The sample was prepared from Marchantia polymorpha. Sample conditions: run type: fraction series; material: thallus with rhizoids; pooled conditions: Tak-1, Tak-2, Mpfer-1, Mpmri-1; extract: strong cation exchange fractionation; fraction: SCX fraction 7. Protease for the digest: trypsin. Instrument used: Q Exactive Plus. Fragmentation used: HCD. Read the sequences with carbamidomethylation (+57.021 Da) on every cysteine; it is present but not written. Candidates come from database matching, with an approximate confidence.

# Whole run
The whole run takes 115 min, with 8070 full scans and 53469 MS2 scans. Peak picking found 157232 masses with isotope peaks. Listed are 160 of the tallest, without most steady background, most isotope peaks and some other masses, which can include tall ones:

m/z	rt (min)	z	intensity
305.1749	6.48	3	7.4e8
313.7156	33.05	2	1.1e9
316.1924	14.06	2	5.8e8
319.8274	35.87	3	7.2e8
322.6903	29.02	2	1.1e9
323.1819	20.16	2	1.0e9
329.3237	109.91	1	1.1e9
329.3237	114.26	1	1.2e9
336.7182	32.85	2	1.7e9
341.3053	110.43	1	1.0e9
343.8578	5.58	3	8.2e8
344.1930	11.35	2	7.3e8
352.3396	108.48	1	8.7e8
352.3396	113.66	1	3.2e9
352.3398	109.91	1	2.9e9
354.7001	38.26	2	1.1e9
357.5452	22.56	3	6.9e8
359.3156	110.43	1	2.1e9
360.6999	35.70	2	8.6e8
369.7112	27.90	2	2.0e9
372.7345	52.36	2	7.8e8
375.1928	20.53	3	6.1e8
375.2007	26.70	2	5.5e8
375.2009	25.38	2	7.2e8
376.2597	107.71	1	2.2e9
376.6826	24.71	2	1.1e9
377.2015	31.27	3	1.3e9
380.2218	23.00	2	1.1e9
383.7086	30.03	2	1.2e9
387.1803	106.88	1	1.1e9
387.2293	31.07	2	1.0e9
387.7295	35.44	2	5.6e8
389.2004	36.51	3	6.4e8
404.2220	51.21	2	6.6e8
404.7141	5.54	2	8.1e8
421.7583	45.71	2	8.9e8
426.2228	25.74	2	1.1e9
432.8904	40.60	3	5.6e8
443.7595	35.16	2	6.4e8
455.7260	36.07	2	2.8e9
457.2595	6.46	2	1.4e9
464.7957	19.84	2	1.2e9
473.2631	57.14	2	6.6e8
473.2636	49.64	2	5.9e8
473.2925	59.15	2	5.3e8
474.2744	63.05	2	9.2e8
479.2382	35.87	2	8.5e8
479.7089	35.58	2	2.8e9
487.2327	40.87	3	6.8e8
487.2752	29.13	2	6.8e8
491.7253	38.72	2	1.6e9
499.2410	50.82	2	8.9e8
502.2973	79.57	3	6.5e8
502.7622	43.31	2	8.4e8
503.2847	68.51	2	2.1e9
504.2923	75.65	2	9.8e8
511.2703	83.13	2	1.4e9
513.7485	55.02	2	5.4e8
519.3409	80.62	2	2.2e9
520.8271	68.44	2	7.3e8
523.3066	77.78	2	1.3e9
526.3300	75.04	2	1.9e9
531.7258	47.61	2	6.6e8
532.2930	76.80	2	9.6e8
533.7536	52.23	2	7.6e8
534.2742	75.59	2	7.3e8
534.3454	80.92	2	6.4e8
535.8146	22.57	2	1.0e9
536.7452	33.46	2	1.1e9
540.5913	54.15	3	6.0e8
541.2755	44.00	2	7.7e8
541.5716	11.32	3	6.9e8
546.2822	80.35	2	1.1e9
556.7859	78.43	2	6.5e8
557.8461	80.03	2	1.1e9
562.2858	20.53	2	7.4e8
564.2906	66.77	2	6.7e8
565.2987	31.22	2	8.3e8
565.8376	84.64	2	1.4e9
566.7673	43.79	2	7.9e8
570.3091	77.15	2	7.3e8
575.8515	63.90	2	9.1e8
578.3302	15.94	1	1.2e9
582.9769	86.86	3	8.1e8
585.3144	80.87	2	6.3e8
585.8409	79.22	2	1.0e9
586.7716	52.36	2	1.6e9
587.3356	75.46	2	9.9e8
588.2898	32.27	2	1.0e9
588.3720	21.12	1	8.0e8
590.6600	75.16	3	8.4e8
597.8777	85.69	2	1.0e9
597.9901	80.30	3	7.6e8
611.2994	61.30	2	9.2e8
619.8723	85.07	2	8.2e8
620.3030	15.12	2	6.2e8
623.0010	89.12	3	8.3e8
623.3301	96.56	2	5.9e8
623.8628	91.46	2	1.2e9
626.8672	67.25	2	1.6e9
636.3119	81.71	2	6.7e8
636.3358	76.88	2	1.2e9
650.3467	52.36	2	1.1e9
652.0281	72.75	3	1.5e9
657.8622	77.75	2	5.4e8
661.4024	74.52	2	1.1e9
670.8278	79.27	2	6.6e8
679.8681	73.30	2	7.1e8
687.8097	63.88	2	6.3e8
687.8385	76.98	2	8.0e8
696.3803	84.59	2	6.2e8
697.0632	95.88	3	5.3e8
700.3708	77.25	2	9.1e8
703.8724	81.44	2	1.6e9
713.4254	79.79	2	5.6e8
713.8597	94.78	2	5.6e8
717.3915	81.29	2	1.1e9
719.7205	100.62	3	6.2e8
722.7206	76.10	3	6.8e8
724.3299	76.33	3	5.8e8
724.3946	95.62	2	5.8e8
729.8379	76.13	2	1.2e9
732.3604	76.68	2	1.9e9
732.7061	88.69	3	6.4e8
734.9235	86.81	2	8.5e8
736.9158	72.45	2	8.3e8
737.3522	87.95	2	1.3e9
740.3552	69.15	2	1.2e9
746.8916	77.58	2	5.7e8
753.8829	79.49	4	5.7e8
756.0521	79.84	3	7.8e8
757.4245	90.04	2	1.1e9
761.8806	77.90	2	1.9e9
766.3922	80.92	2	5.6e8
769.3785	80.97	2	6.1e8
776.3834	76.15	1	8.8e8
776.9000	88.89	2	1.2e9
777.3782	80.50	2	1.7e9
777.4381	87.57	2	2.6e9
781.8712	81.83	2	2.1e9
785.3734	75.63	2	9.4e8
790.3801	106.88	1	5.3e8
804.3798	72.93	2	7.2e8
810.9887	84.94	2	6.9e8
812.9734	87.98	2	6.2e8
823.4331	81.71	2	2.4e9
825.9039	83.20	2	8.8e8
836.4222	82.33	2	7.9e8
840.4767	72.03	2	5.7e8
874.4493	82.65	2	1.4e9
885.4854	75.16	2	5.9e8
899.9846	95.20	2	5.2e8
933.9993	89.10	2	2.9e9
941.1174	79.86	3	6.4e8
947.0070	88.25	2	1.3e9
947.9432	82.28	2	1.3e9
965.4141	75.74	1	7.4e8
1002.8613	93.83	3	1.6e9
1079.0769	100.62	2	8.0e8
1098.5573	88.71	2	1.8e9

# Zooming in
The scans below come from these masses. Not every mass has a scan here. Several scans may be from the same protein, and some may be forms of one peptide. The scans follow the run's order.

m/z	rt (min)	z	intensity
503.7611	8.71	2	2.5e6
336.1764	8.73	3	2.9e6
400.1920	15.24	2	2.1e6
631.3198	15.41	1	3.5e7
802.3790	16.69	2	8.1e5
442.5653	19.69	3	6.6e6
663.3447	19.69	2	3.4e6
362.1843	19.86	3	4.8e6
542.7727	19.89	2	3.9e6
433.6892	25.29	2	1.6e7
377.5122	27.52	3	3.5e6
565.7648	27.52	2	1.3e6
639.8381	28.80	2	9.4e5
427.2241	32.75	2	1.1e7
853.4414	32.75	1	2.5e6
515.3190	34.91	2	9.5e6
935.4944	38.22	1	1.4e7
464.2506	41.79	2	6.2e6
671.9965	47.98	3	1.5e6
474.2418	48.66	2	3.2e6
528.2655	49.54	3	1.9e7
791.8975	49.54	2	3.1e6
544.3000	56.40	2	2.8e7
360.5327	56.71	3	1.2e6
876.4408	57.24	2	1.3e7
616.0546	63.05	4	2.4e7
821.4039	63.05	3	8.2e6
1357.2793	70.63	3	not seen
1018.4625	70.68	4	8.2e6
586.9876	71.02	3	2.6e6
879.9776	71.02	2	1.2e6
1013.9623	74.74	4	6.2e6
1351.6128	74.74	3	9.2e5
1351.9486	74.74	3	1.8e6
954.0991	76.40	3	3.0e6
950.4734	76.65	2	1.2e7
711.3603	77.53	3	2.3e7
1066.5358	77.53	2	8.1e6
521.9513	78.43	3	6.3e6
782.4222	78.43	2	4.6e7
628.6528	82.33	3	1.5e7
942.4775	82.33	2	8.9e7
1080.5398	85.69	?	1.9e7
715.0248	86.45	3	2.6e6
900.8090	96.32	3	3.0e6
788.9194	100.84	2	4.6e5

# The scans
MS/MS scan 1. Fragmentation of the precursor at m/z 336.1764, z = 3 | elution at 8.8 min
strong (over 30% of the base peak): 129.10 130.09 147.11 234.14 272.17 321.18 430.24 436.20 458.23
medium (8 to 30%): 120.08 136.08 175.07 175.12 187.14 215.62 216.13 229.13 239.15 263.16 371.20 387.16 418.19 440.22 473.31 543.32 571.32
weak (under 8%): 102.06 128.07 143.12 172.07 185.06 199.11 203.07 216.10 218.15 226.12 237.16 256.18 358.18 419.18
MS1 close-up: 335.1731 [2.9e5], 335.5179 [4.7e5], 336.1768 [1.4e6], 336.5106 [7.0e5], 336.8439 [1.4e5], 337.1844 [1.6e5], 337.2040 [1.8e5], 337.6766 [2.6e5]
Peptide matches:
- VRDSLDSSK 99%
Protein: Tyrosinase copper-binding domain-containing protein (Mp_6g17920, A0AAF6BT74)
Annotation:
129.10  y1-H2O+
130.09  y1-NH3+
147.11  y1+
175.07  int. SS
185.06  int. DS-H2O
203.07  int. DS
216.13  y2-H2O+
234.14  y2+
239.15  b2-NH3+
256.18  b2+
321.18  y3+
371.20  b3+
418.19  y4-H2O+
430.24  a4+
436.20  y4+
440.22  b4-H2O+
458.23  b4+
543.32  a5+
571.32  b5+

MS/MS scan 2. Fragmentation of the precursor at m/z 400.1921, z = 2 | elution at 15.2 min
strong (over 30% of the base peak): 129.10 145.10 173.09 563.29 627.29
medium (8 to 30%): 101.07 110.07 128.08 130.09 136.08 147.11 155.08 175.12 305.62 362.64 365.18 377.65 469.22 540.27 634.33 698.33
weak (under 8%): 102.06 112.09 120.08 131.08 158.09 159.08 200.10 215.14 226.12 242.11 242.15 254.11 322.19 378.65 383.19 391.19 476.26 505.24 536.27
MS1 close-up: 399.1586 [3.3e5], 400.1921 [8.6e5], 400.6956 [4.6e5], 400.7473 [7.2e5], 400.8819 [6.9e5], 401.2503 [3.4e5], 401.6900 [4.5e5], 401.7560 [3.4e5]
Peptide matches: not identified

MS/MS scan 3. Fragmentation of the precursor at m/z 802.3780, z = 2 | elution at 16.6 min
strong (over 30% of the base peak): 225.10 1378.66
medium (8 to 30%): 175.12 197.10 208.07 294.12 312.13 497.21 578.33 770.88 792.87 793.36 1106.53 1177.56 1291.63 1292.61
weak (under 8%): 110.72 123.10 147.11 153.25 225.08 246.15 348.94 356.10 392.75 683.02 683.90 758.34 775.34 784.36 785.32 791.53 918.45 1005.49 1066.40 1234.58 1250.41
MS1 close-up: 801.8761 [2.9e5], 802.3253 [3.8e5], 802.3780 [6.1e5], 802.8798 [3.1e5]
Peptide matches:
- SHSGGATSSEQLNATR as its M+1 isotope 90%
Protein: Uncharacterized protein (AXG93_815s1620, A0A176W0C1)
Annotation:
175.12  y1+
197.10  a2+
225.10  b2+
294.12  b3-H2O+
312.13  b3+
497.21  b6+
792.87  parent-H2O++
793.36  parent-NH3++
918.45  y8+
1005.49  y9+
1106.53  y10+
1177.56  y11+
1291.63  y13+
1378.66  y14+

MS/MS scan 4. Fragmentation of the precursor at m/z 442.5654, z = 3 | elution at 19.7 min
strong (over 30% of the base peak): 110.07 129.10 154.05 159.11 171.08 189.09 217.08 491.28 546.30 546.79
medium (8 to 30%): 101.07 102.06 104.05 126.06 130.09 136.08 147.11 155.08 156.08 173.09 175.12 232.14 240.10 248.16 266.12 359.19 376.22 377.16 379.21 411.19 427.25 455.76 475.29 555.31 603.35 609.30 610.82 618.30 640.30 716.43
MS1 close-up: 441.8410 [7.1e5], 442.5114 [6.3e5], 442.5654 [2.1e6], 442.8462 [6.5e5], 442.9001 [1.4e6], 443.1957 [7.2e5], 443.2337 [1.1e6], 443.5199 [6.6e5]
Peptide matches:
- SEQAGHLQVQTK 99%
Protein: Uncharacterized protein (AXG93_815s1620, A0A176W0C1)
Annotation:
101.07  immonium Q
102.06  immonium E
110.07  immonium H
129.10  y1-H2O+
130.09  y1-NH3+
147.11  y1+
189.09  a2+
217.08  b2+
248.16  y2+
266.12  int. AGH
359.19  y3-NH3+
376.22  y3+
379.21  int. HLQ
427.25  y7++
455.76  y8++
475.29  y4+
491.28  y9++
546.30  y10-H2O++
546.79  y10-NH3++
555.31  y10++
603.35  y5+
610.82  y11-H2O++
716.43  y6+

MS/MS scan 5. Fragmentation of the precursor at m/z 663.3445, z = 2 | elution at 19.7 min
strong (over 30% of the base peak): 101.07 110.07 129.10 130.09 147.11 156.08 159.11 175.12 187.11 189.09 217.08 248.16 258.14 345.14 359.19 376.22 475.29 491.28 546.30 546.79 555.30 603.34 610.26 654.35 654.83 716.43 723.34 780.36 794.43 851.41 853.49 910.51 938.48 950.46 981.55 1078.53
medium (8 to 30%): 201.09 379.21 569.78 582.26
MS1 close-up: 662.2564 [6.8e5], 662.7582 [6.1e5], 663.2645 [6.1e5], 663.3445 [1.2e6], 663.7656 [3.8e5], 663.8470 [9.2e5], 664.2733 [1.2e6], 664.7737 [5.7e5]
The same neutral mass as scan 4, in a different charge state and at about the same time. The peaks in common include that scan's y1+, y2+, y3+, y4+, y5+, y6+, y9++ and y10++.
Peptide matches:
- SEQAGHLQVQTK 99%
Protein: Uncharacterized protein (AXG93_815s1620, A0A176W0C1)
Annotation:
101.07  immonium Q
110.07  immonium H
129.10  y1-H2O+
130.09  y1-NH3+
147.11  y1+
189.09  a2+
217.08  b2+
248.16  y2+
345.14  b3+
359.19  y3-NH3+
376.22  y3+
379.21  int. HLQ
475.29  y4+
491.28  y9++
546.30  y10-H2O++
546.79  y10-NH3++
555.30  y10++
582.26  a6+
603.34  y5+
610.26  b6+
654.35  parent-H2O++
654.83  parent-NH3++
716.43  y6+
723.34  b7+
851.41  b8+
853.49  y7+
910.51  y8+
950.46  b9+
981.55  y9+
1078.53  b10+

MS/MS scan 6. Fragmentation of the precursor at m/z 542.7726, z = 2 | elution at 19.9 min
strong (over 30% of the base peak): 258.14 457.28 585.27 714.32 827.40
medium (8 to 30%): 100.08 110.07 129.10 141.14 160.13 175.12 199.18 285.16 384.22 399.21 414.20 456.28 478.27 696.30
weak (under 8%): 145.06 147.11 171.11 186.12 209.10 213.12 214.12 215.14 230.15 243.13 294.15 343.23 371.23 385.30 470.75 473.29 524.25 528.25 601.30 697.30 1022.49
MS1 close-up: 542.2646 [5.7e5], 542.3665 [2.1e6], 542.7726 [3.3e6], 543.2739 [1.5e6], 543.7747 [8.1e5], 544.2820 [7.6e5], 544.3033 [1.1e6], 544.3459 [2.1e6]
Peptide matches:
- SGLIEGESHR 99%
Protein: 2Fe-2S ferredoxin-type domain-containing protein (AXG93_2189s1160, A0A176WT78)
Annotation:
110.07  immonium H
145.06  b2+
171.11  int. GL
175.12  y1+
215.14  int. IE-CO
230.15  a3+
243.13  int. IE
258.14  b3+
343.23  a4+
371.23  b4+
399.21  y3+
414.20  y7++
470.75  y8++
528.25  y4+
585.27  y5+
696.30  y6-H2O+
714.32  y6+
827.40  y7+

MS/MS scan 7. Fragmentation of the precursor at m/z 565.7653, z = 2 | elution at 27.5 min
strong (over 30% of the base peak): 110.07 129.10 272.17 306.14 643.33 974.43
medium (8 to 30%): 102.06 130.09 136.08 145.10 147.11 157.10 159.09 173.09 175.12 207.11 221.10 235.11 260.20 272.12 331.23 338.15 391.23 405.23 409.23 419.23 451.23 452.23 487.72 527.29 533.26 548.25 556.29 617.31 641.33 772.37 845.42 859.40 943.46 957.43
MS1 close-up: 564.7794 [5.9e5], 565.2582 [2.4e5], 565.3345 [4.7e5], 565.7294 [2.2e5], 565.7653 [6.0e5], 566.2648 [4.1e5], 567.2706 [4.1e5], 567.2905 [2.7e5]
Peptide matches:
- GVDSESFHPR 99%
Protein: Glycosyltransferase subfamily 4-like N-terminal domain-containing protein (AXG93_3384s1100, A0A176WHK7)
Annotation:
102.06  immonium E
110.07  immonium H
129.10  a2+
157.10  b2+
175.12  y1+
207.11  int. SF-CO
235.11  int. SF
272.12  b3+
272.17  y2+
409.23  y3+
487.72  y8++
556.29  y4+
643.33  y5+
772.37  y6+
859.40  y7+
974.43  y8+

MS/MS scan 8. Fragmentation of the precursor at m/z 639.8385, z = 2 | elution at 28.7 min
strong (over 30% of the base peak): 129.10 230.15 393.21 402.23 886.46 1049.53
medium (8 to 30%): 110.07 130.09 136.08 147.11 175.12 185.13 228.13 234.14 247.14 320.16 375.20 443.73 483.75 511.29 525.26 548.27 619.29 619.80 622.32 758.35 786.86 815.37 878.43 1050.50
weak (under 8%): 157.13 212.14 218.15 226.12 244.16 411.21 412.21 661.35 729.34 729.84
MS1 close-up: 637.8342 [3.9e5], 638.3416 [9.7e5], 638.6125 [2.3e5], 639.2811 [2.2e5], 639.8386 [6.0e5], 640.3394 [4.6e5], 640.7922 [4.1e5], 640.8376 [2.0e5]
Peptide matches:
- TKYPQINEASK 99%
Protein: DUF220 domain-containing protein (AXG93_3661s1430, A0A176VJI2)
Annotation:
129.10  y1-H2O+
130.09  y1-NH3+
136.08  immonium Y
147.11  y1+
212.14  b2-H2O+
226.12  int. PQ
228.13  int. IN
230.15  b2+
234.14  y2+
375.20  b3-H2O+
393.21  b3+
443.73  y8++
525.26  y9++
548.27  y5+
661.35  y6+
886.46  y8+
1049.53  y9+

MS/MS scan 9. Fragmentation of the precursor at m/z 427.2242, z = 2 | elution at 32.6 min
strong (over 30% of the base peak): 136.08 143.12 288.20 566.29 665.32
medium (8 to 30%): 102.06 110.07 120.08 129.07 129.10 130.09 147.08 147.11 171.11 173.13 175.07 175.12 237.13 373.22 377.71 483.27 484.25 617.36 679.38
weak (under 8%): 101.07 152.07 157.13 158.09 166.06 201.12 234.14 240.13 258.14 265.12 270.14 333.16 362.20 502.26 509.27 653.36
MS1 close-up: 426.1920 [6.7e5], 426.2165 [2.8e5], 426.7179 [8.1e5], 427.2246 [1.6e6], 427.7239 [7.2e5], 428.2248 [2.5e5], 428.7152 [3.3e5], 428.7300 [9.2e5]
Peptide matches:
- SSLGFGASK 99%
Protein: Uncharacterized protein (Mp_1g03150, A0AAF6AKZ8)
Annotation:
120.08  immonium F
129.10  y1-H2O+
130.09  y1-NH3+
147.08  a2+
147.11  y1+
175.07  b2+
234.14  y2+
240.13  int. SLG-H2O
258.14  int. SLG
270.14  b3-H2O+
362.20  y4+
509.27  y5+
566.29  y6+
679.38  y7+

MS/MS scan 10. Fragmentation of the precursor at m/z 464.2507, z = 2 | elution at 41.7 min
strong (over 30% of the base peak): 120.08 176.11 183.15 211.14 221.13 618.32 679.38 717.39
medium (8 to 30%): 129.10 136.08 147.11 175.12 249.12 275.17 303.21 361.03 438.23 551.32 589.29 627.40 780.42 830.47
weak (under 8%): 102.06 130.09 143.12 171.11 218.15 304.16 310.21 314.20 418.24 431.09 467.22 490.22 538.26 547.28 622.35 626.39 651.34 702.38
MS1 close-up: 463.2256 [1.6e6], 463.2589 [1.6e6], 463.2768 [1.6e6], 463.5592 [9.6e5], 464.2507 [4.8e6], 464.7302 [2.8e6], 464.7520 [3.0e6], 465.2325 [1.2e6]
Peptide matches:
- FTGAIYGAK 99%
Protein: Uncharacterized protein (Mp_1g03150, A0AAF6AKZ8)
Annotation:
120.08  immonium F
129.10  y1-H2O+
130.09  y1-NH3+
136.08  immonium Y
147.11  y1+
218.15  y2+
221.13  a2+
249.12  b2+
275.17  y3+
438.23  y4+
551.32  y5+
622.35  y6+
679.38  y7+
780.42  y8+

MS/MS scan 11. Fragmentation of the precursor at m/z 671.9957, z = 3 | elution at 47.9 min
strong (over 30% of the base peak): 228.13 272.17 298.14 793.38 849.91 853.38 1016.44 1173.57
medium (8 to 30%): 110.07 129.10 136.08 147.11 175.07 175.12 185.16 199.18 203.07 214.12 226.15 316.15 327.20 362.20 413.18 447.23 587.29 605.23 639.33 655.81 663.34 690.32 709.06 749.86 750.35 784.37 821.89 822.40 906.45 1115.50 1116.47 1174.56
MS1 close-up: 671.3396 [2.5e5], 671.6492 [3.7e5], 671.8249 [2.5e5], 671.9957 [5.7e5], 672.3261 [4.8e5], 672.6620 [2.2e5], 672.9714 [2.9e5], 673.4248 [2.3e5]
Peptide matches:
- DSLLSSTHPGDDDKALSQK 90%
Protein: Uncharacterized protein (Mp_1g03150, A0AAF6AKZ8)
Annotation:
110.07  immonium H
129.10  y1-H2O+
147.11  y1+
175.07  a2+
203.07  b2+
298.14  b3-H2O+
316.15  b3+
362.20  y3+
413.18  int. SSTH
587.29  y11++
655.81  y12++
749.86  y14++
784.37  y15-H2O++
793.38  y15++
849.91  y16++
906.45  y17++
1173.57  y11+

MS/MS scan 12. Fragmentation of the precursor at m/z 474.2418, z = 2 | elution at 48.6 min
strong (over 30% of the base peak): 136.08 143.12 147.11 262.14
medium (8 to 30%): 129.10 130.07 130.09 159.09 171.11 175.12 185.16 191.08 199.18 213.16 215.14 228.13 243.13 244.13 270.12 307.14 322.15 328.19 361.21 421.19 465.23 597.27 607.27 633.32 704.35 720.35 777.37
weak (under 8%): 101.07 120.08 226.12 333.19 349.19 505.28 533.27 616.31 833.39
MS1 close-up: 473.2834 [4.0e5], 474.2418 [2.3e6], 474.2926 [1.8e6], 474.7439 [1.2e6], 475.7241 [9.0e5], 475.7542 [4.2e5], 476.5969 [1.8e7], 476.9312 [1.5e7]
Peptide matches:
- AVGIWNCK 98%
Protein: 60S ribosomal protein L37a (AXG93_3309s1350, A0A176W4J1)
Annotation:
129.10  y1-H2O+
130.09  y1-NH3+
143.12  a2+
147.11  y1+
159.09  immonium W
171.11  b2+
228.13  b3+
307.14  y2+
421.19  y3+
465.23  parent-H2O++
607.27  y4+
720.35  y5+
777.37  y6+

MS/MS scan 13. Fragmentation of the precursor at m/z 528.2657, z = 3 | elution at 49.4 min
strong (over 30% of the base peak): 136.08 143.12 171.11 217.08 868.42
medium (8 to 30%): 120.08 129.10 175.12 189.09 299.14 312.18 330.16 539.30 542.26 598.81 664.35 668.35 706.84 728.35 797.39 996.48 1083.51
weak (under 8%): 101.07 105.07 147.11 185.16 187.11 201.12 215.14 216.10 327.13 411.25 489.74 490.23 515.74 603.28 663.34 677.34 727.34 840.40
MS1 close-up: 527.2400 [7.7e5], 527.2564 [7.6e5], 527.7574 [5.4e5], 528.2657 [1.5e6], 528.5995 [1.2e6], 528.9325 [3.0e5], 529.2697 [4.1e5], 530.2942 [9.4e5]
Peptide matches:
- AVSELSQAEEQVHR 99%
Protein: DUF220 domain-containing protein (AXG93_3661s1430, A0A176VJI2)
Annotation:
101.07  immonium Q
143.12  a2+
171.11  b2+
175.12  y1+
187.11  int. VS
189.09  int. SE-CO
201.12  int. LS
216.10  int. SQ
217.08  int. SE
312.18  y2+
330.16  int. SEL
411.25  y3+
489.74  y8-H2O++
490.23  y8-NH3++
539.30  y4+
542.26  y9++
598.81  y10++
668.35  y5+
706.84  y12++
797.39  y6+
868.42  y7+
996.48  y8+
1083.51  y9+

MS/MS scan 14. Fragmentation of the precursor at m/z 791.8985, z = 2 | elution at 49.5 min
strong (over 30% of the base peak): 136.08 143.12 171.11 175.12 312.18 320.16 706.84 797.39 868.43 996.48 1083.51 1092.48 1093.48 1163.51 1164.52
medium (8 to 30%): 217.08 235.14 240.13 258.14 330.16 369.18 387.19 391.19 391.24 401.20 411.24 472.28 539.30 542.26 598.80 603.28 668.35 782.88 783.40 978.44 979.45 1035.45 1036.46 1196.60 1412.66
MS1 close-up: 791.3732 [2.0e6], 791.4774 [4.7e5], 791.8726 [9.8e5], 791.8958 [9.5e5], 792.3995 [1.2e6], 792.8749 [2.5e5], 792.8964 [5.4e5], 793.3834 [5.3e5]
Same neutral mass as scan 13, at another charge and at about the same time. The peaks in common include that scan's y5+, y6+, y7+, y8+, y9+, y9++, y10++ and y12++.
Peptide matches:
- AVSELSQAEEQVHR 99%
Protein: DUF220 domain-containing protein (AXG93_3661s1430, A0A176VJI2)
Annotation:
143.12  a2+
171.11  b2+
175.12  y1+
217.08  int. SE
240.13  b3-H2O+
258.14  b3+
312.18  y2+
330.16  int. SEL
369.18  b4-H2O+
387.19  b4+
411.24  y3+
539.30  y4+
542.26  y9++
598.80  y10++
668.35  y5+
706.84  y12++
782.88  parent-H2O++
797.39  y6+
868.43  y7+
979.45  y8-NH3+
996.48  y8+
1083.51  y9+
1196.60  y10+
1412.66  y12+
Likely co-fragmented peptide: VGYVAGGGGGGFGGANER [z=2] - b3+ 320.16, y6+ 603.28, y13+ 1092.48, y14+ 1163.51

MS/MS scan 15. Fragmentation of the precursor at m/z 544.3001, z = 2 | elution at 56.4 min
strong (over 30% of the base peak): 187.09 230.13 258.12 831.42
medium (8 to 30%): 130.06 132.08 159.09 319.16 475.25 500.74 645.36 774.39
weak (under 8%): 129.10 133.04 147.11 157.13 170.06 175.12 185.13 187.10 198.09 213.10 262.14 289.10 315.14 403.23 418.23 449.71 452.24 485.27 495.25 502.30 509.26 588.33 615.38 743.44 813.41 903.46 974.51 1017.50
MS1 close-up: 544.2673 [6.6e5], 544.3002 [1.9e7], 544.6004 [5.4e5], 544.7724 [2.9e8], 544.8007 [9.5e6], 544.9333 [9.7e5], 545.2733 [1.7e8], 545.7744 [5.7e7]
Peptide matches:
- LACQIVLDR 90%
Protein: 2Fe-2S ferredoxin-type domain-containing protein (AXG93_2189s1160, A0A176WT78)
Annotation:
133.04  immonium C(cam)
157.13  a2+
175.12  y1+
185.13  b2+
403.23  y3+
452.24  y7++
485.27  y4-NH3+
502.30  y4+
615.38  y5+
743.44  y6+
903.46  y7+
974.51  y8+
Likely co-fragmented peptide: AWGEGLGVGDK [z=2] - y1+ 147.11, b2+ 258.12, y2+ 262.14, b3+ 315.14, y3+ 319.16, y4+ 418.23, y5+ 475.25, y6+ 588.33, y7+ 645.36, y8+ 774.39, y9+ 831.42, y10+ 1017.50

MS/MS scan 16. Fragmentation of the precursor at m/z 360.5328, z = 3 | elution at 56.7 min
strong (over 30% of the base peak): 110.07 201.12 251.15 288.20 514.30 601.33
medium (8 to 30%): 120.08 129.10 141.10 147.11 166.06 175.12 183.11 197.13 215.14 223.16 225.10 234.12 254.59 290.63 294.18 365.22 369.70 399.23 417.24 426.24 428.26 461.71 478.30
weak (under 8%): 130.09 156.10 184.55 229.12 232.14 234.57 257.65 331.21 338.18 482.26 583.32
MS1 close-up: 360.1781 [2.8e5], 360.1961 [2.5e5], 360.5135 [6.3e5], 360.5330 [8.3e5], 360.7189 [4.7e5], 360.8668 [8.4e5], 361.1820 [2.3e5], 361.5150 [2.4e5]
Peptide matches:
- DLLHSPELR 99%
Protein: Glycosyltransferase subfamily 4-like N-terminal domain-containing protein (AXG93_3384s1100, A0A176WHK7)
Annotation:
110.07  immonium H
175.12  y1+
201.12  a2+
223.16  int. LH-CO
225.10  int. HS
229.12  b2+
251.15  int. LH
257.65  y4++
288.20  y2+
338.18  int. LHS
369.70  y6++
399.23  y3-H2O+
426.24  y7++
514.30  y4+
583.32  y5-H2O+
601.33  y5+

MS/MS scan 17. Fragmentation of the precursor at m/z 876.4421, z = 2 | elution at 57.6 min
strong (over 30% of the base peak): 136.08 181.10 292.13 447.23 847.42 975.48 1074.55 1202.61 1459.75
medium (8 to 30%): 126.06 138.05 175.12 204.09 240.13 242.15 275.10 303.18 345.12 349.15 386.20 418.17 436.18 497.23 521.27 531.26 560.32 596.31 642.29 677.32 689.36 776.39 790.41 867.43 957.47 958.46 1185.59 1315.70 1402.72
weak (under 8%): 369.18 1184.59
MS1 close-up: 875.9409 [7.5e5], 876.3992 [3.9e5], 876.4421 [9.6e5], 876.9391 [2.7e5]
Peptide matches:
- YQGSLQVQGTEIGSGAR as its M+1 isotope 90%
Protein: Dirigent protein (AXG93_412s1390, A0A176VMS5)
Annotation:
136.08  immonium Y
175.12  y1+
242.15  int. LQ
275.10  b2-NH3+
292.13  b2+
303.18  y3+
349.15  b3+
386.20  int. QGSL
418.17  b4-H2O+
436.18  b4+
447.23  y5+
531.26  b5-H2O+
560.32  y6+
677.32  b6+
689.36  y7+
776.39  b7+
790.41  y8+
847.42  y9+
867.43  parent-NH3++
957.47  y10-H2O+
958.46  y10-NH3+
975.48  y10+
1074.55  y11+
1184.59  y12-H2O+
1185.59  y12-NH3+
1202.61  y12+
1315.70  y13+
1402.72  y14+
1459.75  y15+

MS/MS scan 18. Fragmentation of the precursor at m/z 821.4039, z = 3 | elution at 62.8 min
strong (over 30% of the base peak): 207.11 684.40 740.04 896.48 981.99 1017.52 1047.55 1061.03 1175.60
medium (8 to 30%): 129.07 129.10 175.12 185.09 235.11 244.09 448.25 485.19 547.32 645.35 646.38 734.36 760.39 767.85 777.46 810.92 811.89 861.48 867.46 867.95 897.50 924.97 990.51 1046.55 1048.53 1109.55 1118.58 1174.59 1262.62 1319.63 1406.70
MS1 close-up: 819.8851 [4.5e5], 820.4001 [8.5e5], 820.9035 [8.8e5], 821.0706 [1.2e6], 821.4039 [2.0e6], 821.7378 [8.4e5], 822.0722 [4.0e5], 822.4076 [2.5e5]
Peptide matches:
- AGDPSANDLTTEHQKPDPEGLLR as its M+1 isotope 99%
Protein: Uncharacterized protein (Mp_1g03150, A0AAF6AKZ8)
Annotation:
129.07  b2+
175.12  y1+
185.09  int. PS
244.09  b3+
485.19  int. PSAND
645.35  y11++
684.40  y6+
740.04  y20+++
760.39  y13++
810.92  y14++
867.46  y15++
896.48  y8+
924.97  y16++
981.99  y17++
1017.52  y18++
1061.03  y19++
1109.55  y20++

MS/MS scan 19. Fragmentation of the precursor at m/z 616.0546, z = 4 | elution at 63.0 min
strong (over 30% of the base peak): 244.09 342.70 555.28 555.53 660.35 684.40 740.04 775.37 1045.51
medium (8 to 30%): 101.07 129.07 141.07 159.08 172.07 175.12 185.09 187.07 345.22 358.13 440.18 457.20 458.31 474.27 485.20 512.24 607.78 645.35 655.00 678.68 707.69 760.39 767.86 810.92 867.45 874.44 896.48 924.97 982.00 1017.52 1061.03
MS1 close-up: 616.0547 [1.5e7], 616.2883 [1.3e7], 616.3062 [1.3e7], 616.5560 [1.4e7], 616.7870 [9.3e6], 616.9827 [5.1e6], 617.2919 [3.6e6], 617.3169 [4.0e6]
Peptide matches:
- AGDPSANDLTTEHQKPDPEGLLR 99%
Protein: Uncharacterized protein (Mp_1g03150, A0AAF6AKZ8)
Annotation:
101.07  a2+
129.07  b2+
141.07  int. SA-H2O
159.08  int. SA
175.12  y1+
185.09  int. PS
187.07  int. EG
244.09  b3+
342.70  y6++
458.31  y4+
485.20  int. PSAND
555.28  y20++++
555.53  y20++++ isotope
645.35  y11++
655.00  y17+++
678.68  y18+++
684.40  y6+
707.69  y19+++
740.04  y20+++
760.39  y13++
810.92  y14++
867.45  y15++
896.48  y8+
924.97  y16++
982.00  y17++
1017.52  y18++
1061.03  y19++

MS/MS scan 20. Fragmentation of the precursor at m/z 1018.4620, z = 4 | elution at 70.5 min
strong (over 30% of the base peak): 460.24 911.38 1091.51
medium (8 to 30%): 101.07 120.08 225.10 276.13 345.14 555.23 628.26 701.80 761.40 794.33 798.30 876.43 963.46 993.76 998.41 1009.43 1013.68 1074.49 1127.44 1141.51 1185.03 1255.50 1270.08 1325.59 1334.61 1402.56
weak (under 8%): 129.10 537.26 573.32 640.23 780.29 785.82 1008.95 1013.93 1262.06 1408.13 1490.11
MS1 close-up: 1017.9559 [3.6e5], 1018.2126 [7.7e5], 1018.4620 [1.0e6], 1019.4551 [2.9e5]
Peptide matches:
- SHGQDDSALSEQFQGLSTSDKPSSQM[Oxidation]NVQSDSTLPSEK as its M+2 isotope 85%
Protein: Uncharacterized protein (Mp_1g03150, A0AAF6AKZ8)
Annotation:
101.07  immonium Q
120.08  immonium F
129.10  y1-H2O+
225.10  b2+
276.13  int. QF
345.14  int. SEQ
460.24  y4+
537.26  y10-H2O++
555.23  b11-H2O++
573.32  y5+
628.26  b12++
640.23  b6+
701.80  b13++
761.40  y7+
780.29  b8-H2O+
785.82  b15-NH3++
794.33  b15++
798.30  b8+
876.43  y8+
911.38  b9+
963.46  y9+
998.41  b10+
1013.68  parent-NH3++++
1013.93  parent-NH3++++ isotope
1074.49  y10-NH3+
1091.51  y10+
1127.44  b11+
1141.51  y21++
1185.03  y22++
1255.50  b12+
1270.08  y24++
1325.59  y25-NH3++
1402.56  b13+

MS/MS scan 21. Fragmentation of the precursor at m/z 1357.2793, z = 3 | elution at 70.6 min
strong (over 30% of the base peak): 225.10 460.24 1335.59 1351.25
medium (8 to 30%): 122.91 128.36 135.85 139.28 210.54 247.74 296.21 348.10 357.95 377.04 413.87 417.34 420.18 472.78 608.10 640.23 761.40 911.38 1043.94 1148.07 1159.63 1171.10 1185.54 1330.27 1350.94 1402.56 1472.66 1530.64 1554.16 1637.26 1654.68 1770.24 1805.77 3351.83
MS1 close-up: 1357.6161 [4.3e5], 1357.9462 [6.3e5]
Peptide matches:
- SHGQDDSALSEQFQGLSTSDKPSSQM[Oxidation]NVQSDSTLPSEK as its M+1 isotope 45%
- SHGQDDSALSEQFQGLSTSDKPSSQM[Oxidation]N[Deamidated]VQSDSTLPSEK 10%
Protein: Uncharacterized protein (Mp_1g03150, A0AAF6AKZ8), if the peptide is right
Annotation (best match):
225.10  b2+
460.24  y4+
640.23  b6+
761.40  y7+
911.38  b9+
1350.94  parent-H2O+++
1351.25  parent-NH3+++
1402.56  b13+
1530.64  b14+
1654.68  b31++

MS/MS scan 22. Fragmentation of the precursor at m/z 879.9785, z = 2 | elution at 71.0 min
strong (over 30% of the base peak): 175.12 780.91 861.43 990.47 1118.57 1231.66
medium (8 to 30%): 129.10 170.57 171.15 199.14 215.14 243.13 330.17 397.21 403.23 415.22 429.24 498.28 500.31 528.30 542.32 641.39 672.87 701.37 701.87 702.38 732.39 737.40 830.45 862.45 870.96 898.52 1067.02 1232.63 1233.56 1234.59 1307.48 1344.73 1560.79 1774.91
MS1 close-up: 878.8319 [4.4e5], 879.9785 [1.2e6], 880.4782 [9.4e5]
Peptide matches:
- VVSELLKEETVEVER 99%
Protein: Uncharacterized protein (AXG93_815s1620, A0A176W0C1)
Annotation:
171.15  a2+
175.12  y1+
199.14  b2+
215.14  int. EL-CO
243.13  int. EL
330.17  int. SEL
397.21  b4-H2O+
403.23  y3+
415.22  b4+
429.24  int. VSEL
500.31  a5+
528.30  b5+
641.39  b6+
672.87  y11++
732.39  y6+
737.40  y12++
780.91  y13++
830.45  y14++
861.43  y7+
870.96  parent-H2O++
898.52  b8+
990.47  y8+
1118.57  y9+
1231.66  y10+
1344.73  y11+
1560.79  y13+

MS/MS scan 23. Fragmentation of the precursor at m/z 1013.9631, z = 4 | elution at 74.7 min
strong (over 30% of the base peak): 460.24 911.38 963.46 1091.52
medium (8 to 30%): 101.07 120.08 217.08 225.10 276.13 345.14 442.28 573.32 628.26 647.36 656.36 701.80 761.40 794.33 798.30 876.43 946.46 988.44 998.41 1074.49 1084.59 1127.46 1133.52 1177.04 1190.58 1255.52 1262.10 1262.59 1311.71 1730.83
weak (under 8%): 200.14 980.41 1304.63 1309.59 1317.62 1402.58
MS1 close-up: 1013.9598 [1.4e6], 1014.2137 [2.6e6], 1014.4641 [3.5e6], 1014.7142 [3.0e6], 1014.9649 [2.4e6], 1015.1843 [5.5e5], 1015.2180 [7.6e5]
Peptide matches:
- SHGQDDSALSEQFQGLSTSDKPSSQMNVQSDSTLPSEK 99%
Protein: Uncharacterized protein (Mp_1g03150, A0AAF6AKZ8)
Annotation:
101.07  immonium Q
120.08  immonium F
217.08  int. SE
225.10  b2+
276.13  int. QF
345.14  int. SEQ
460.24  y4+
573.32  y5+
628.26  b12++
656.36  y6-H2O+
701.80  b13++
761.40  y7+
794.33  b15++
798.30  b8+
876.43  y8+
911.38  b9+
963.46  y9+
980.41  b10-H2O+
988.44  b19++
998.41  b10+
1074.49  y10-NH3+
1091.52  y10+
1127.46  b11+
1133.52  y21++
1177.04  y22++
1190.58  y11+
1255.52  b12+
1262.10  y24++
1304.63  y12+
1309.59  b25++
1317.62  y25-NH3++
1402.58  b13+

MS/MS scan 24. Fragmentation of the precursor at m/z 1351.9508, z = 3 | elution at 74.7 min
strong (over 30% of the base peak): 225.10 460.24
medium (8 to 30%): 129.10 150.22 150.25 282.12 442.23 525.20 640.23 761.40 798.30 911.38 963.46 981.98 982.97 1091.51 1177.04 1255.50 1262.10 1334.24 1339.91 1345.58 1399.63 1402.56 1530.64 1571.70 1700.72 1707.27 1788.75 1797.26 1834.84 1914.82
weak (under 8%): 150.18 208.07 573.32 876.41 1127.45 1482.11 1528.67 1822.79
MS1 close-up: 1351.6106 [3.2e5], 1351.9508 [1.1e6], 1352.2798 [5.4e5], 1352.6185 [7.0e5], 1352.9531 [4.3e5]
Peptide matches:
- SHGQDDSALSEQFQGLSTSDKPSSQMNVQSDSTLPSEK as its M+1 isotope 90%
Protein: Uncharacterized protein (Mp_1g03150, A0AAF6AKZ8)
Annotation:
129.10  y1-H2O+
225.10  b2+
282.12  b3+
442.23  y4-H2O+
460.24  y4+
525.20  b5+
573.32  y5+
640.23  b6+
761.40  y7+
798.30  b8+
911.38  b9+
963.46  y9+
981.98  y18++
1091.51  y10+
1127.45  b11+
1177.04  y22++
1255.50  b12+
1262.10  y24++
1345.58  parent-H2O+++
1402.56  b13+
1530.64  b14+
1571.70  y29++
1700.72  b16+
1788.75  b34-NH3++
1834.84  y17+

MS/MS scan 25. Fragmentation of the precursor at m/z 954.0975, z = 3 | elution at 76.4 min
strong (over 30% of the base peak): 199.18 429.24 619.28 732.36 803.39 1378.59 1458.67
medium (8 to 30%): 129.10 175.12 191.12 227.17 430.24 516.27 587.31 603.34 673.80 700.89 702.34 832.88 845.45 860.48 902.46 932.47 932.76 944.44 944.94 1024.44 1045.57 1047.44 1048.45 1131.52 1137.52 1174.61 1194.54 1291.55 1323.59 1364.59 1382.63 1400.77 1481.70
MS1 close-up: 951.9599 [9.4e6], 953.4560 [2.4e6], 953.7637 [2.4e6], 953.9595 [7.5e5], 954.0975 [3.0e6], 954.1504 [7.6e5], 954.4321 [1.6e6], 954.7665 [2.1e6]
Peptide matches:
- AFEFREEDLGSTVSCDNVTDASPGGAK as its M+1 isotope 99%
Protein: Uncharacterized protein (AXG93_815s1620, A0A176W0C1)
Annotation:
129.10  y1-H2O+
191.12  a2+
429.24  y5+
516.27  y6+
587.31  y7+
702.34  y8+
803.39  y9+
902.46  y10+
1024.44  b8+
1131.52  y12+
1137.52  b9+
1194.54  b10+
1291.55  y13+
1364.59  b12-H2O+
1378.59  y14+
1382.63  b12+
1481.70  b13+

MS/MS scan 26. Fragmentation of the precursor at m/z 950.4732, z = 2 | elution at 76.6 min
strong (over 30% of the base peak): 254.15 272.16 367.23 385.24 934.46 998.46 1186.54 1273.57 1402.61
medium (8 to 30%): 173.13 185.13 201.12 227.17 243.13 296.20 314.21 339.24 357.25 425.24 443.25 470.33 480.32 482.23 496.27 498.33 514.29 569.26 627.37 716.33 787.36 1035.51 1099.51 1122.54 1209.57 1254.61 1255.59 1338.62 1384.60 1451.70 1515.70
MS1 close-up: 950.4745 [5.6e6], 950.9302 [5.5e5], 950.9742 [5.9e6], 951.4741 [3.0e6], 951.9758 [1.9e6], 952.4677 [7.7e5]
Peptide matches:
- LASILESSTPNAFSSM[Oxidation]TK 99%
Protein: Pyruvate kinase (Mp_7g03280, A0AAF6BVN9)
Annotation:
173.13  int. SI-CO
185.13  b2+
201.12  int. SI
227.17  int. IL
243.13  int. LE
254.15  b3-H2O+
272.16  b3+
296.20  int. SIL-H2O
314.21  int. SIL
357.25  a4+
367.23  b4-H2O+
385.24  b4+
443.25  int. SILE
470.33  a5+
480.32  b5-H2O+
482.23  y4+
498.33  b5+
569.26  y5+
627.37  b6+
716.33  y6+
787.36  y7+
934.46  y9-CH4SO+
998.46  y9+
1035.51  y10-CH4SO+
1099.51  y10+
1122.54  y11-CH4SO+
1186.54  y11+
1209.57  y12-CH4SO+
1273.57  y12+
1338.62  y13-CH4SO+
1384.60  y13-H2O+
1402.61  y13+
1451.70  y14-CH4SO+
1515.70  y14+

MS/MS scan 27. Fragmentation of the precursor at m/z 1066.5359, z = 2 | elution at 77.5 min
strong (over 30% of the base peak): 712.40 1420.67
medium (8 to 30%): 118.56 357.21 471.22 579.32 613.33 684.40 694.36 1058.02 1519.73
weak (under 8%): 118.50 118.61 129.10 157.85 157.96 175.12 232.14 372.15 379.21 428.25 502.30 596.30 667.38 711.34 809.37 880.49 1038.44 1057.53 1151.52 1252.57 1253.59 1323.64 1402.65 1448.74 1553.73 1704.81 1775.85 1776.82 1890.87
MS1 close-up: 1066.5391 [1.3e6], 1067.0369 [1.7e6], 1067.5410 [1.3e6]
Peptide matches:
- KLDAGQVPATINDDDSLFGR 99%
Protein: Uncharacterized protein (Mp_1g03150, A0AAF6AKZ8)
Annotation:
175.12  y1+
232.14  y2+
357.21  b3+
372.15  int. DAGQ
379.21  y3+
428.25  b4+
579.32  y5+
596.30  b6-NH3+
613.33  b6+
684.40  a7+
694.36  y6+
711.34  b14-NH3++
712.40  b7+
809.37  y7+
880.49  b9+
1038.44  y9+
1057.53  parent-H2O++
1058.02  parent-NH3++
1151.52  y10+
1252.57  y11+
1402.65  y13-H2O+
1420.67  y13+
1519.73  y14+
1553.73  b15+
1704.81  y16+
1775.85  y17+
1890.87  y18+

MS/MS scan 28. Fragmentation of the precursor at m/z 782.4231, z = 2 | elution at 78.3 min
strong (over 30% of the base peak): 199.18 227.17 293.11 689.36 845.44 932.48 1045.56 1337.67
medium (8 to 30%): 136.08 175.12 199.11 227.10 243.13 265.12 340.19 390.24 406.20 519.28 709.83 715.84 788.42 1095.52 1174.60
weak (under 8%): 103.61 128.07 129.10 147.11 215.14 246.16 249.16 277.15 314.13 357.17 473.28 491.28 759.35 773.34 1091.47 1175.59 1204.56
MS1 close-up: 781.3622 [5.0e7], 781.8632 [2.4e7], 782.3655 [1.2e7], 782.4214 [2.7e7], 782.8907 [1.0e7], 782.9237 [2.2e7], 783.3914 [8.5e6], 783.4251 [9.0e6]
Peptide matches:
- ILYEISGVSENIAR 99%
Protein: Large ribosomal subunit protein uL16c (rpl16, P06383)
Annotation:
136.08  immonium Y
175.12  y1+
199.18  a2+
215.14  int. EI-CO
227.17  b2+
243.13  int. EI
246.16  y2+
249.16  int. LY-CO
265.12  int. YE-CO
277.15  int. LY
293.11  int. YE
357.17  int. ENI
390.24  b3+
406.20  int. LYE
473.28  y4+
491.28  a4+
519.28  b4+
689.36  y6+
788.42  y7+
845.44  y8+
932.48  y9+
1045.56  y10+
1174.60  y11+
1337.67  y12+

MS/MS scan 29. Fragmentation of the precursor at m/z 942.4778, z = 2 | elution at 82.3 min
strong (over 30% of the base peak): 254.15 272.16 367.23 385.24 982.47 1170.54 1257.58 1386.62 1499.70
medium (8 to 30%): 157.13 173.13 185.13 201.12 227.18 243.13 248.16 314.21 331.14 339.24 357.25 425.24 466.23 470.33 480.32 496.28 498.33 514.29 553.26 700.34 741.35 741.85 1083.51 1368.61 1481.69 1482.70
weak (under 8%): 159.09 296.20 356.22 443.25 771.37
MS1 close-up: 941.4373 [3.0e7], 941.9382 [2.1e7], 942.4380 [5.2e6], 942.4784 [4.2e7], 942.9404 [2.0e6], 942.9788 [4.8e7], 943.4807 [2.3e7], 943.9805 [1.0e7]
Against scan 26, this peptide measures about 15.99 Da lighter. The peaks in common include scan 26's b2+, b3+, b4+ and b5+. Shifted by that mass: that scan's y4+ to 466.23, y5+ to 553.26, y6+ to 700.34, y7+ to 771.37, y9+ to 982.47.
Peptide matches:
- LASILESSTPNAFSSMTK 99%
Protein: Pyruvate kinase (Mp_7g03280, A0AAF6BVN9)
Annotation:
157.13  a2+
173.13  int. SI-CO
185.13  b2+
201.12  int. SI
227.18  int. IL
243.13  int. LE
248.16  y2+
254.15  b3-H2O+
272.16  b3+
296.20  int. SIL-H2O
314.21  int. SIL
356.22  int. ILE
357.25  a4+
367.23  b4-H2O+
385.24  b4+
443.25  int. SILE
466.23  y4+
470.33  a5+
480.32  b5-H2O+
498.33  b5+
553.26  y5+
700.34  y6+
741.35  y14-H2O++
741.85  y14-H2O++ isotope
771.37  y7+
982.47  y9+
1083.51  y10+
1170.54  y11+
1257.58  y12+
1368.61  y13-H2O+
1386.62  y13+
1481.69  y14-H2O+
1482.70  y14-H2O+ isotope
1499.70  y14+

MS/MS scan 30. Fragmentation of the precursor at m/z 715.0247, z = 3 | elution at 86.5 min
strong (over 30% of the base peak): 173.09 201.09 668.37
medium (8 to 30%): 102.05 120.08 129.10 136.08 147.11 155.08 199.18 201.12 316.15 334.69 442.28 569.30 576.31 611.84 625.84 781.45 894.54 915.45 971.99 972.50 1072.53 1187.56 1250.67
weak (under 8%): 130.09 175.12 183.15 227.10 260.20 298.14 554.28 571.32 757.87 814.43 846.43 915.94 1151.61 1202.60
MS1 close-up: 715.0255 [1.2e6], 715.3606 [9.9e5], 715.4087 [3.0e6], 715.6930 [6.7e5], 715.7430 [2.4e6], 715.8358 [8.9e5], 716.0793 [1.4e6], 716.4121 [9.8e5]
Peptide matches:
- AELSDLAQKDPEFYEFLK 99%
Protein: Nucleolar complex protein 2 homolog (AXG93_3233s1090, A0A176WB25)
Annotation:
102.05  immonium E
120.08  immonium F
129.10  y1-H2O+
130.09  y1-NH3+
136.08  immonium Y
147.11  y1+
173.09  a2+
201.09  b2+
260.20  y2+
298.14  int. LSD-H2O
316.15  int. LSD
757.87  y12++
814.43  y13++
846.43  y6+
915.45  y15++
971.99  y16++
1072.53  y8+
1187.56  y9+
Likely co-fragmented peptide: LPEDVKGPPAFVIIPEAVPR [z=3] - y1+ 175.12, y4+ 442.28, b5+ 554.28, y5+ 571.32, y6+ 668.37, y7+ 781.45, y8+ 894.54, b11+ 1151.61, b12+ 1250.67

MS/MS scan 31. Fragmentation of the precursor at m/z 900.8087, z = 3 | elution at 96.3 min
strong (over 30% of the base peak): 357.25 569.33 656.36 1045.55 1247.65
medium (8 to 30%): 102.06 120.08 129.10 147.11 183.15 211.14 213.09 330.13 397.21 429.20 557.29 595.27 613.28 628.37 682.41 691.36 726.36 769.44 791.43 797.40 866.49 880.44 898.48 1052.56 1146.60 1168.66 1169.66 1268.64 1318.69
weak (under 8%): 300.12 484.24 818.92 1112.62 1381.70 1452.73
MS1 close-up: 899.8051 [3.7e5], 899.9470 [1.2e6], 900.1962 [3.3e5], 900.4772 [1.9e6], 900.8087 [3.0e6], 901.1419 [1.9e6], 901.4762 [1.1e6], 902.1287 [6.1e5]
Peptide matches:
- KVDDVVPLGESELATTFESIPDPLK as its M+1 isotope 99%
Protein: Uncharacterized protein (AXG93_815s1620, A0A176W0C1)
Annotation:
102.06  immonium E
120.08  immonium F
129.10  y1-H2O+
147.11  y1+
211.14  b2-NH3+
213.09  int. PD
330.13  int. VDD
357.25  y3+
397.21  int. PLGE
429.20  int. VDDV
484.24  int. PLGES
557.29  b5+
569.33  y5+
613.28  int. PLGESE
656.36  b6+
682.41  y6+
691.36  b13++
769.44  y7+
818.92  b16-H2O++
866.49  b8+
880.44  y16-NH3++
898.48  y8+
1045.55  y9+
1052.56  b10+
1146.60  y10+
1247.65  y11+
1268.64  b12+
1318.69  y12+

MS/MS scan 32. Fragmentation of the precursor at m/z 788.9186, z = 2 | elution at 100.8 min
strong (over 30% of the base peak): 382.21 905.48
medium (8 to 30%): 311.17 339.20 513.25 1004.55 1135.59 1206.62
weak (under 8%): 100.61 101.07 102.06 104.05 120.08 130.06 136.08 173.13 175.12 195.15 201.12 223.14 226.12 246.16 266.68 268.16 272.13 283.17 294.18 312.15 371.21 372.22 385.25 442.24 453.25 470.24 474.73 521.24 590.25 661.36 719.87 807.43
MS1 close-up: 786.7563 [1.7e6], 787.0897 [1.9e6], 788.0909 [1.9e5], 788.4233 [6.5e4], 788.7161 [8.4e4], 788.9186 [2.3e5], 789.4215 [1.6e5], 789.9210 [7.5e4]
Peptide matches: none found

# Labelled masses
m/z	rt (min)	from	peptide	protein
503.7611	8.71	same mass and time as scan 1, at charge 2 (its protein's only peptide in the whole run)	VRDSLDSSK	Tyrosinase copper-binding domain-containing protein (A0AAF6BT74) (rests on one peptide)
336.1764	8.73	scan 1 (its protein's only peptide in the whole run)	VRDSLDSSK	Tyrosinase copper-binding domain-containing protein (A0AAF6BT74) (rests on one peptide)
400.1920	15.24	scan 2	unknown	-
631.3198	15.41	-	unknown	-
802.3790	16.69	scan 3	SHSGGATSSEQLNATR as its M+1 isotope	Uncharacterized protein (A0A176W0C1)
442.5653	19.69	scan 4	SEQAGHLQVQTK	Uncharacterized protein (A0A176W0C1)
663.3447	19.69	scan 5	SEQAGHLQVQTK	Uncharacterized protein (A0A176W0C1)
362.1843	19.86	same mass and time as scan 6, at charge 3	SGLIEGESHR	2Fe-2S ferredoxin-type domain-containing protein (A0A176WT78)
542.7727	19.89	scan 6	SGLIEGESHR	2Fe-2S ferredoxin-type domain-containing protein (A0A176WT78)
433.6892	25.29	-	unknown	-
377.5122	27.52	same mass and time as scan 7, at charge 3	GVDSESFHPR	Glycosyltransferase subfamily 4-like N-terminal domain-containing protein (A0A176WHK7)
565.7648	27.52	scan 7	GVDSESFHPR	Glycosyltransferase subfamily 4-like N-terminal domain-containing protein (A0A176WHK7)
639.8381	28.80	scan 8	TKYPQINEASK	DUF220 domain-containing protein (A0A176VJI2)
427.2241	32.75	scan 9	SSLGFGASK	Uncharacterized protein (A0AAF6AKZ8)
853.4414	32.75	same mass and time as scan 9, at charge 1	SSLGFGASK	Uncharacterized protein (A0AAF6AKZ8)
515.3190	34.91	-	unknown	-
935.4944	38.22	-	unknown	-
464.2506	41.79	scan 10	FTGAIYGAK	Uncharacterized protein (A0AAF6AKZ8)
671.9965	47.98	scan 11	DSLLSSTHPGDDDKALSQK	Uncharacterized protein (A0AAF6AKZ8)
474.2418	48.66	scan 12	AVGIWNCK	60S ribosomal protein L37a (A0A176W4J1)
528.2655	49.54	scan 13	AVSELSQAEEQVHR	DUF220 domain-containing protein (A0A176VJI2)
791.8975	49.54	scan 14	AVSELSQAEEQVHR	DUF220 domain-containing protein (A0A176VJI2)
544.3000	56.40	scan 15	LACQIVLDR	2Fe-2S ferredoxin-type domain-containing protein (A0A176WT78)
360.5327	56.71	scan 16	DLLHSPELR	Glycosyltransferase subfamily 4-like N-terminal domain-containing protein (A0A176WHK7)
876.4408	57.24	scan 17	YQGSLQVQGTEIGSGAR as its M+1 isotope	Dirigent protein (A0A176VMS5)
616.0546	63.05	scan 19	AGDPSANDLTTEHQKPDPEGLLR	Uncharacterized protein (A0AAF6AKZ8)
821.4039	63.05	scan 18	AGDPSANDLTTEHQKPDPEGLLR as its M+1 isotope	Uncharacterized protein (A0AAF6AKZ8)
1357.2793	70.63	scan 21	SHGQDDSALSEQFQGLSTSDKPSSQM[Oxidation]NVQSDSTLPSEK as its M+1 isotope (only a guess)	Uncharacterized protein (A0AAF6AKZ8), if the peptide is right
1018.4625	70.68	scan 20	SHGQDDSALSEQFQGLSTSDKPSSQM[Oxidation]NVQSDSTLPSEK as its M+2 isotope	Uncharacterized protein (A0AAF6AKZ8)
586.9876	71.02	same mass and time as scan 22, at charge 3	VVSELLKEETVEVER	Uncharacterized protein (A0A176W0C1)
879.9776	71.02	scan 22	VVSELLKEETVEVER	Uncharacterized protein (A0A176W0C1)
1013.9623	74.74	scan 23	SHGQDDSALSEQFQGLSTSDKPSSQMNVQSDSTLPSEK	Uncharacterized protein (A0AAF6AKZ8)
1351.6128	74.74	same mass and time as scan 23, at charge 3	SHGQDDSALSEQFQGLSTSDKPSSQMNVQSDSTLPSEK	Uncharacterized protein (A0AAF6AKZ8)
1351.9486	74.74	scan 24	SHGQDDSALSEQFQGLSTSDKPSSQMNVQSDSTLPSEK as its M+1 isotope	Uncharacterized protein (A0AAF6AKZ8)
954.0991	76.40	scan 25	AFEFREEDLGSTVSCDNVTDASPGGAK as its M+1 isotope	Uncharacterized protein (A0A176W0C1)
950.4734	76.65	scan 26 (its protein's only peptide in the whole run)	LASILESSTPNAFSSM[Oxidation]TK	Pyruvate kinase (A0AAF6BVN9) (rests on one peptide)
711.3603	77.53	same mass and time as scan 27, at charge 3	KLDAGQVPATINDDDSLFGR	Uncharacterized protein (A0AAF6AKZ8)
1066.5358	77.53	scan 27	KLDAGQVPATINDDDSLFGR	Uncharacterized protein (A0AAF6AKZ8)
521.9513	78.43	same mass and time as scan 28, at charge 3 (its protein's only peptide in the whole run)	ILYEISGVSENIAR	rpl16 (rests on one peptide)
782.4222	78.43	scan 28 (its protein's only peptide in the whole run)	ILYEISGVSENIAR	rpl16 (rests on one peptide)
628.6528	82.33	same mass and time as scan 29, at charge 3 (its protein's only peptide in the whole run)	LASILESSTPNAFSSMTK	Pyruvate kinase (A0AAF6BVN9) (rests on one peptide)
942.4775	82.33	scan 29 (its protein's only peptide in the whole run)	LASILESSTPNAFSSMTK	Pyruvate kinase (A0AAF6BVN9) (rests on one peptide)
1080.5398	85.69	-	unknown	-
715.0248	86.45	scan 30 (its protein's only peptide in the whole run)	AELSDLAQKDPEFYEFLK	Nucleolar complex protein 2 homolog (A0A176WB25) (rests on one peptide)
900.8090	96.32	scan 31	KVDDVVPLGESELATTFESIPDPLK as its M+1 isotope	Uncharacterized protein (A0A176W0C1)
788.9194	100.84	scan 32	unknown	-

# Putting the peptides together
- Scans 3, 4, 5, 22, 25 and 31: 5 peptides of Uncharacterized protein (AXG93_815s1620, A0A176W0C1). These scans cover residues 312-323, 381-396, 431-445, 492-518 and 912-936 of its 973 residues.
- Scans 6 and 15: 2 peptides of 2Fe-2S ferredoxin-type domain-containing protein (AXG93_2189s1160, A0A176WT78). These scans cover residues 67-76 and 126-134 of its 171 residues.
- Scans 7 and 16: 2 peptides of Glycosyltransferase subfamily 4-like N-terminal domain-containing protein (AXG93_3384s1100, A0A176WHK7). These scans cover residues 335-344 and 492-500 of its 558 residues.
- Scans 8, 13 and 14: 2 peptides of DUF220 domain-containing protein (AXG93_3661s1430, A0A176VJI2). These scans cover residues 48-58 and 305-318 of its 358 residues.
- Scans 9, 10, 11, 18, 19, 20, 23, 24 and 27: 6 peptides of Uncharacterized protein (Mp_1g03150, A0AAF6AKZ8). These scans cover residues 96-115, 139-176, 214-236, 332-359 and 373-381 of its 474 residues. Scan 21 may belong here too.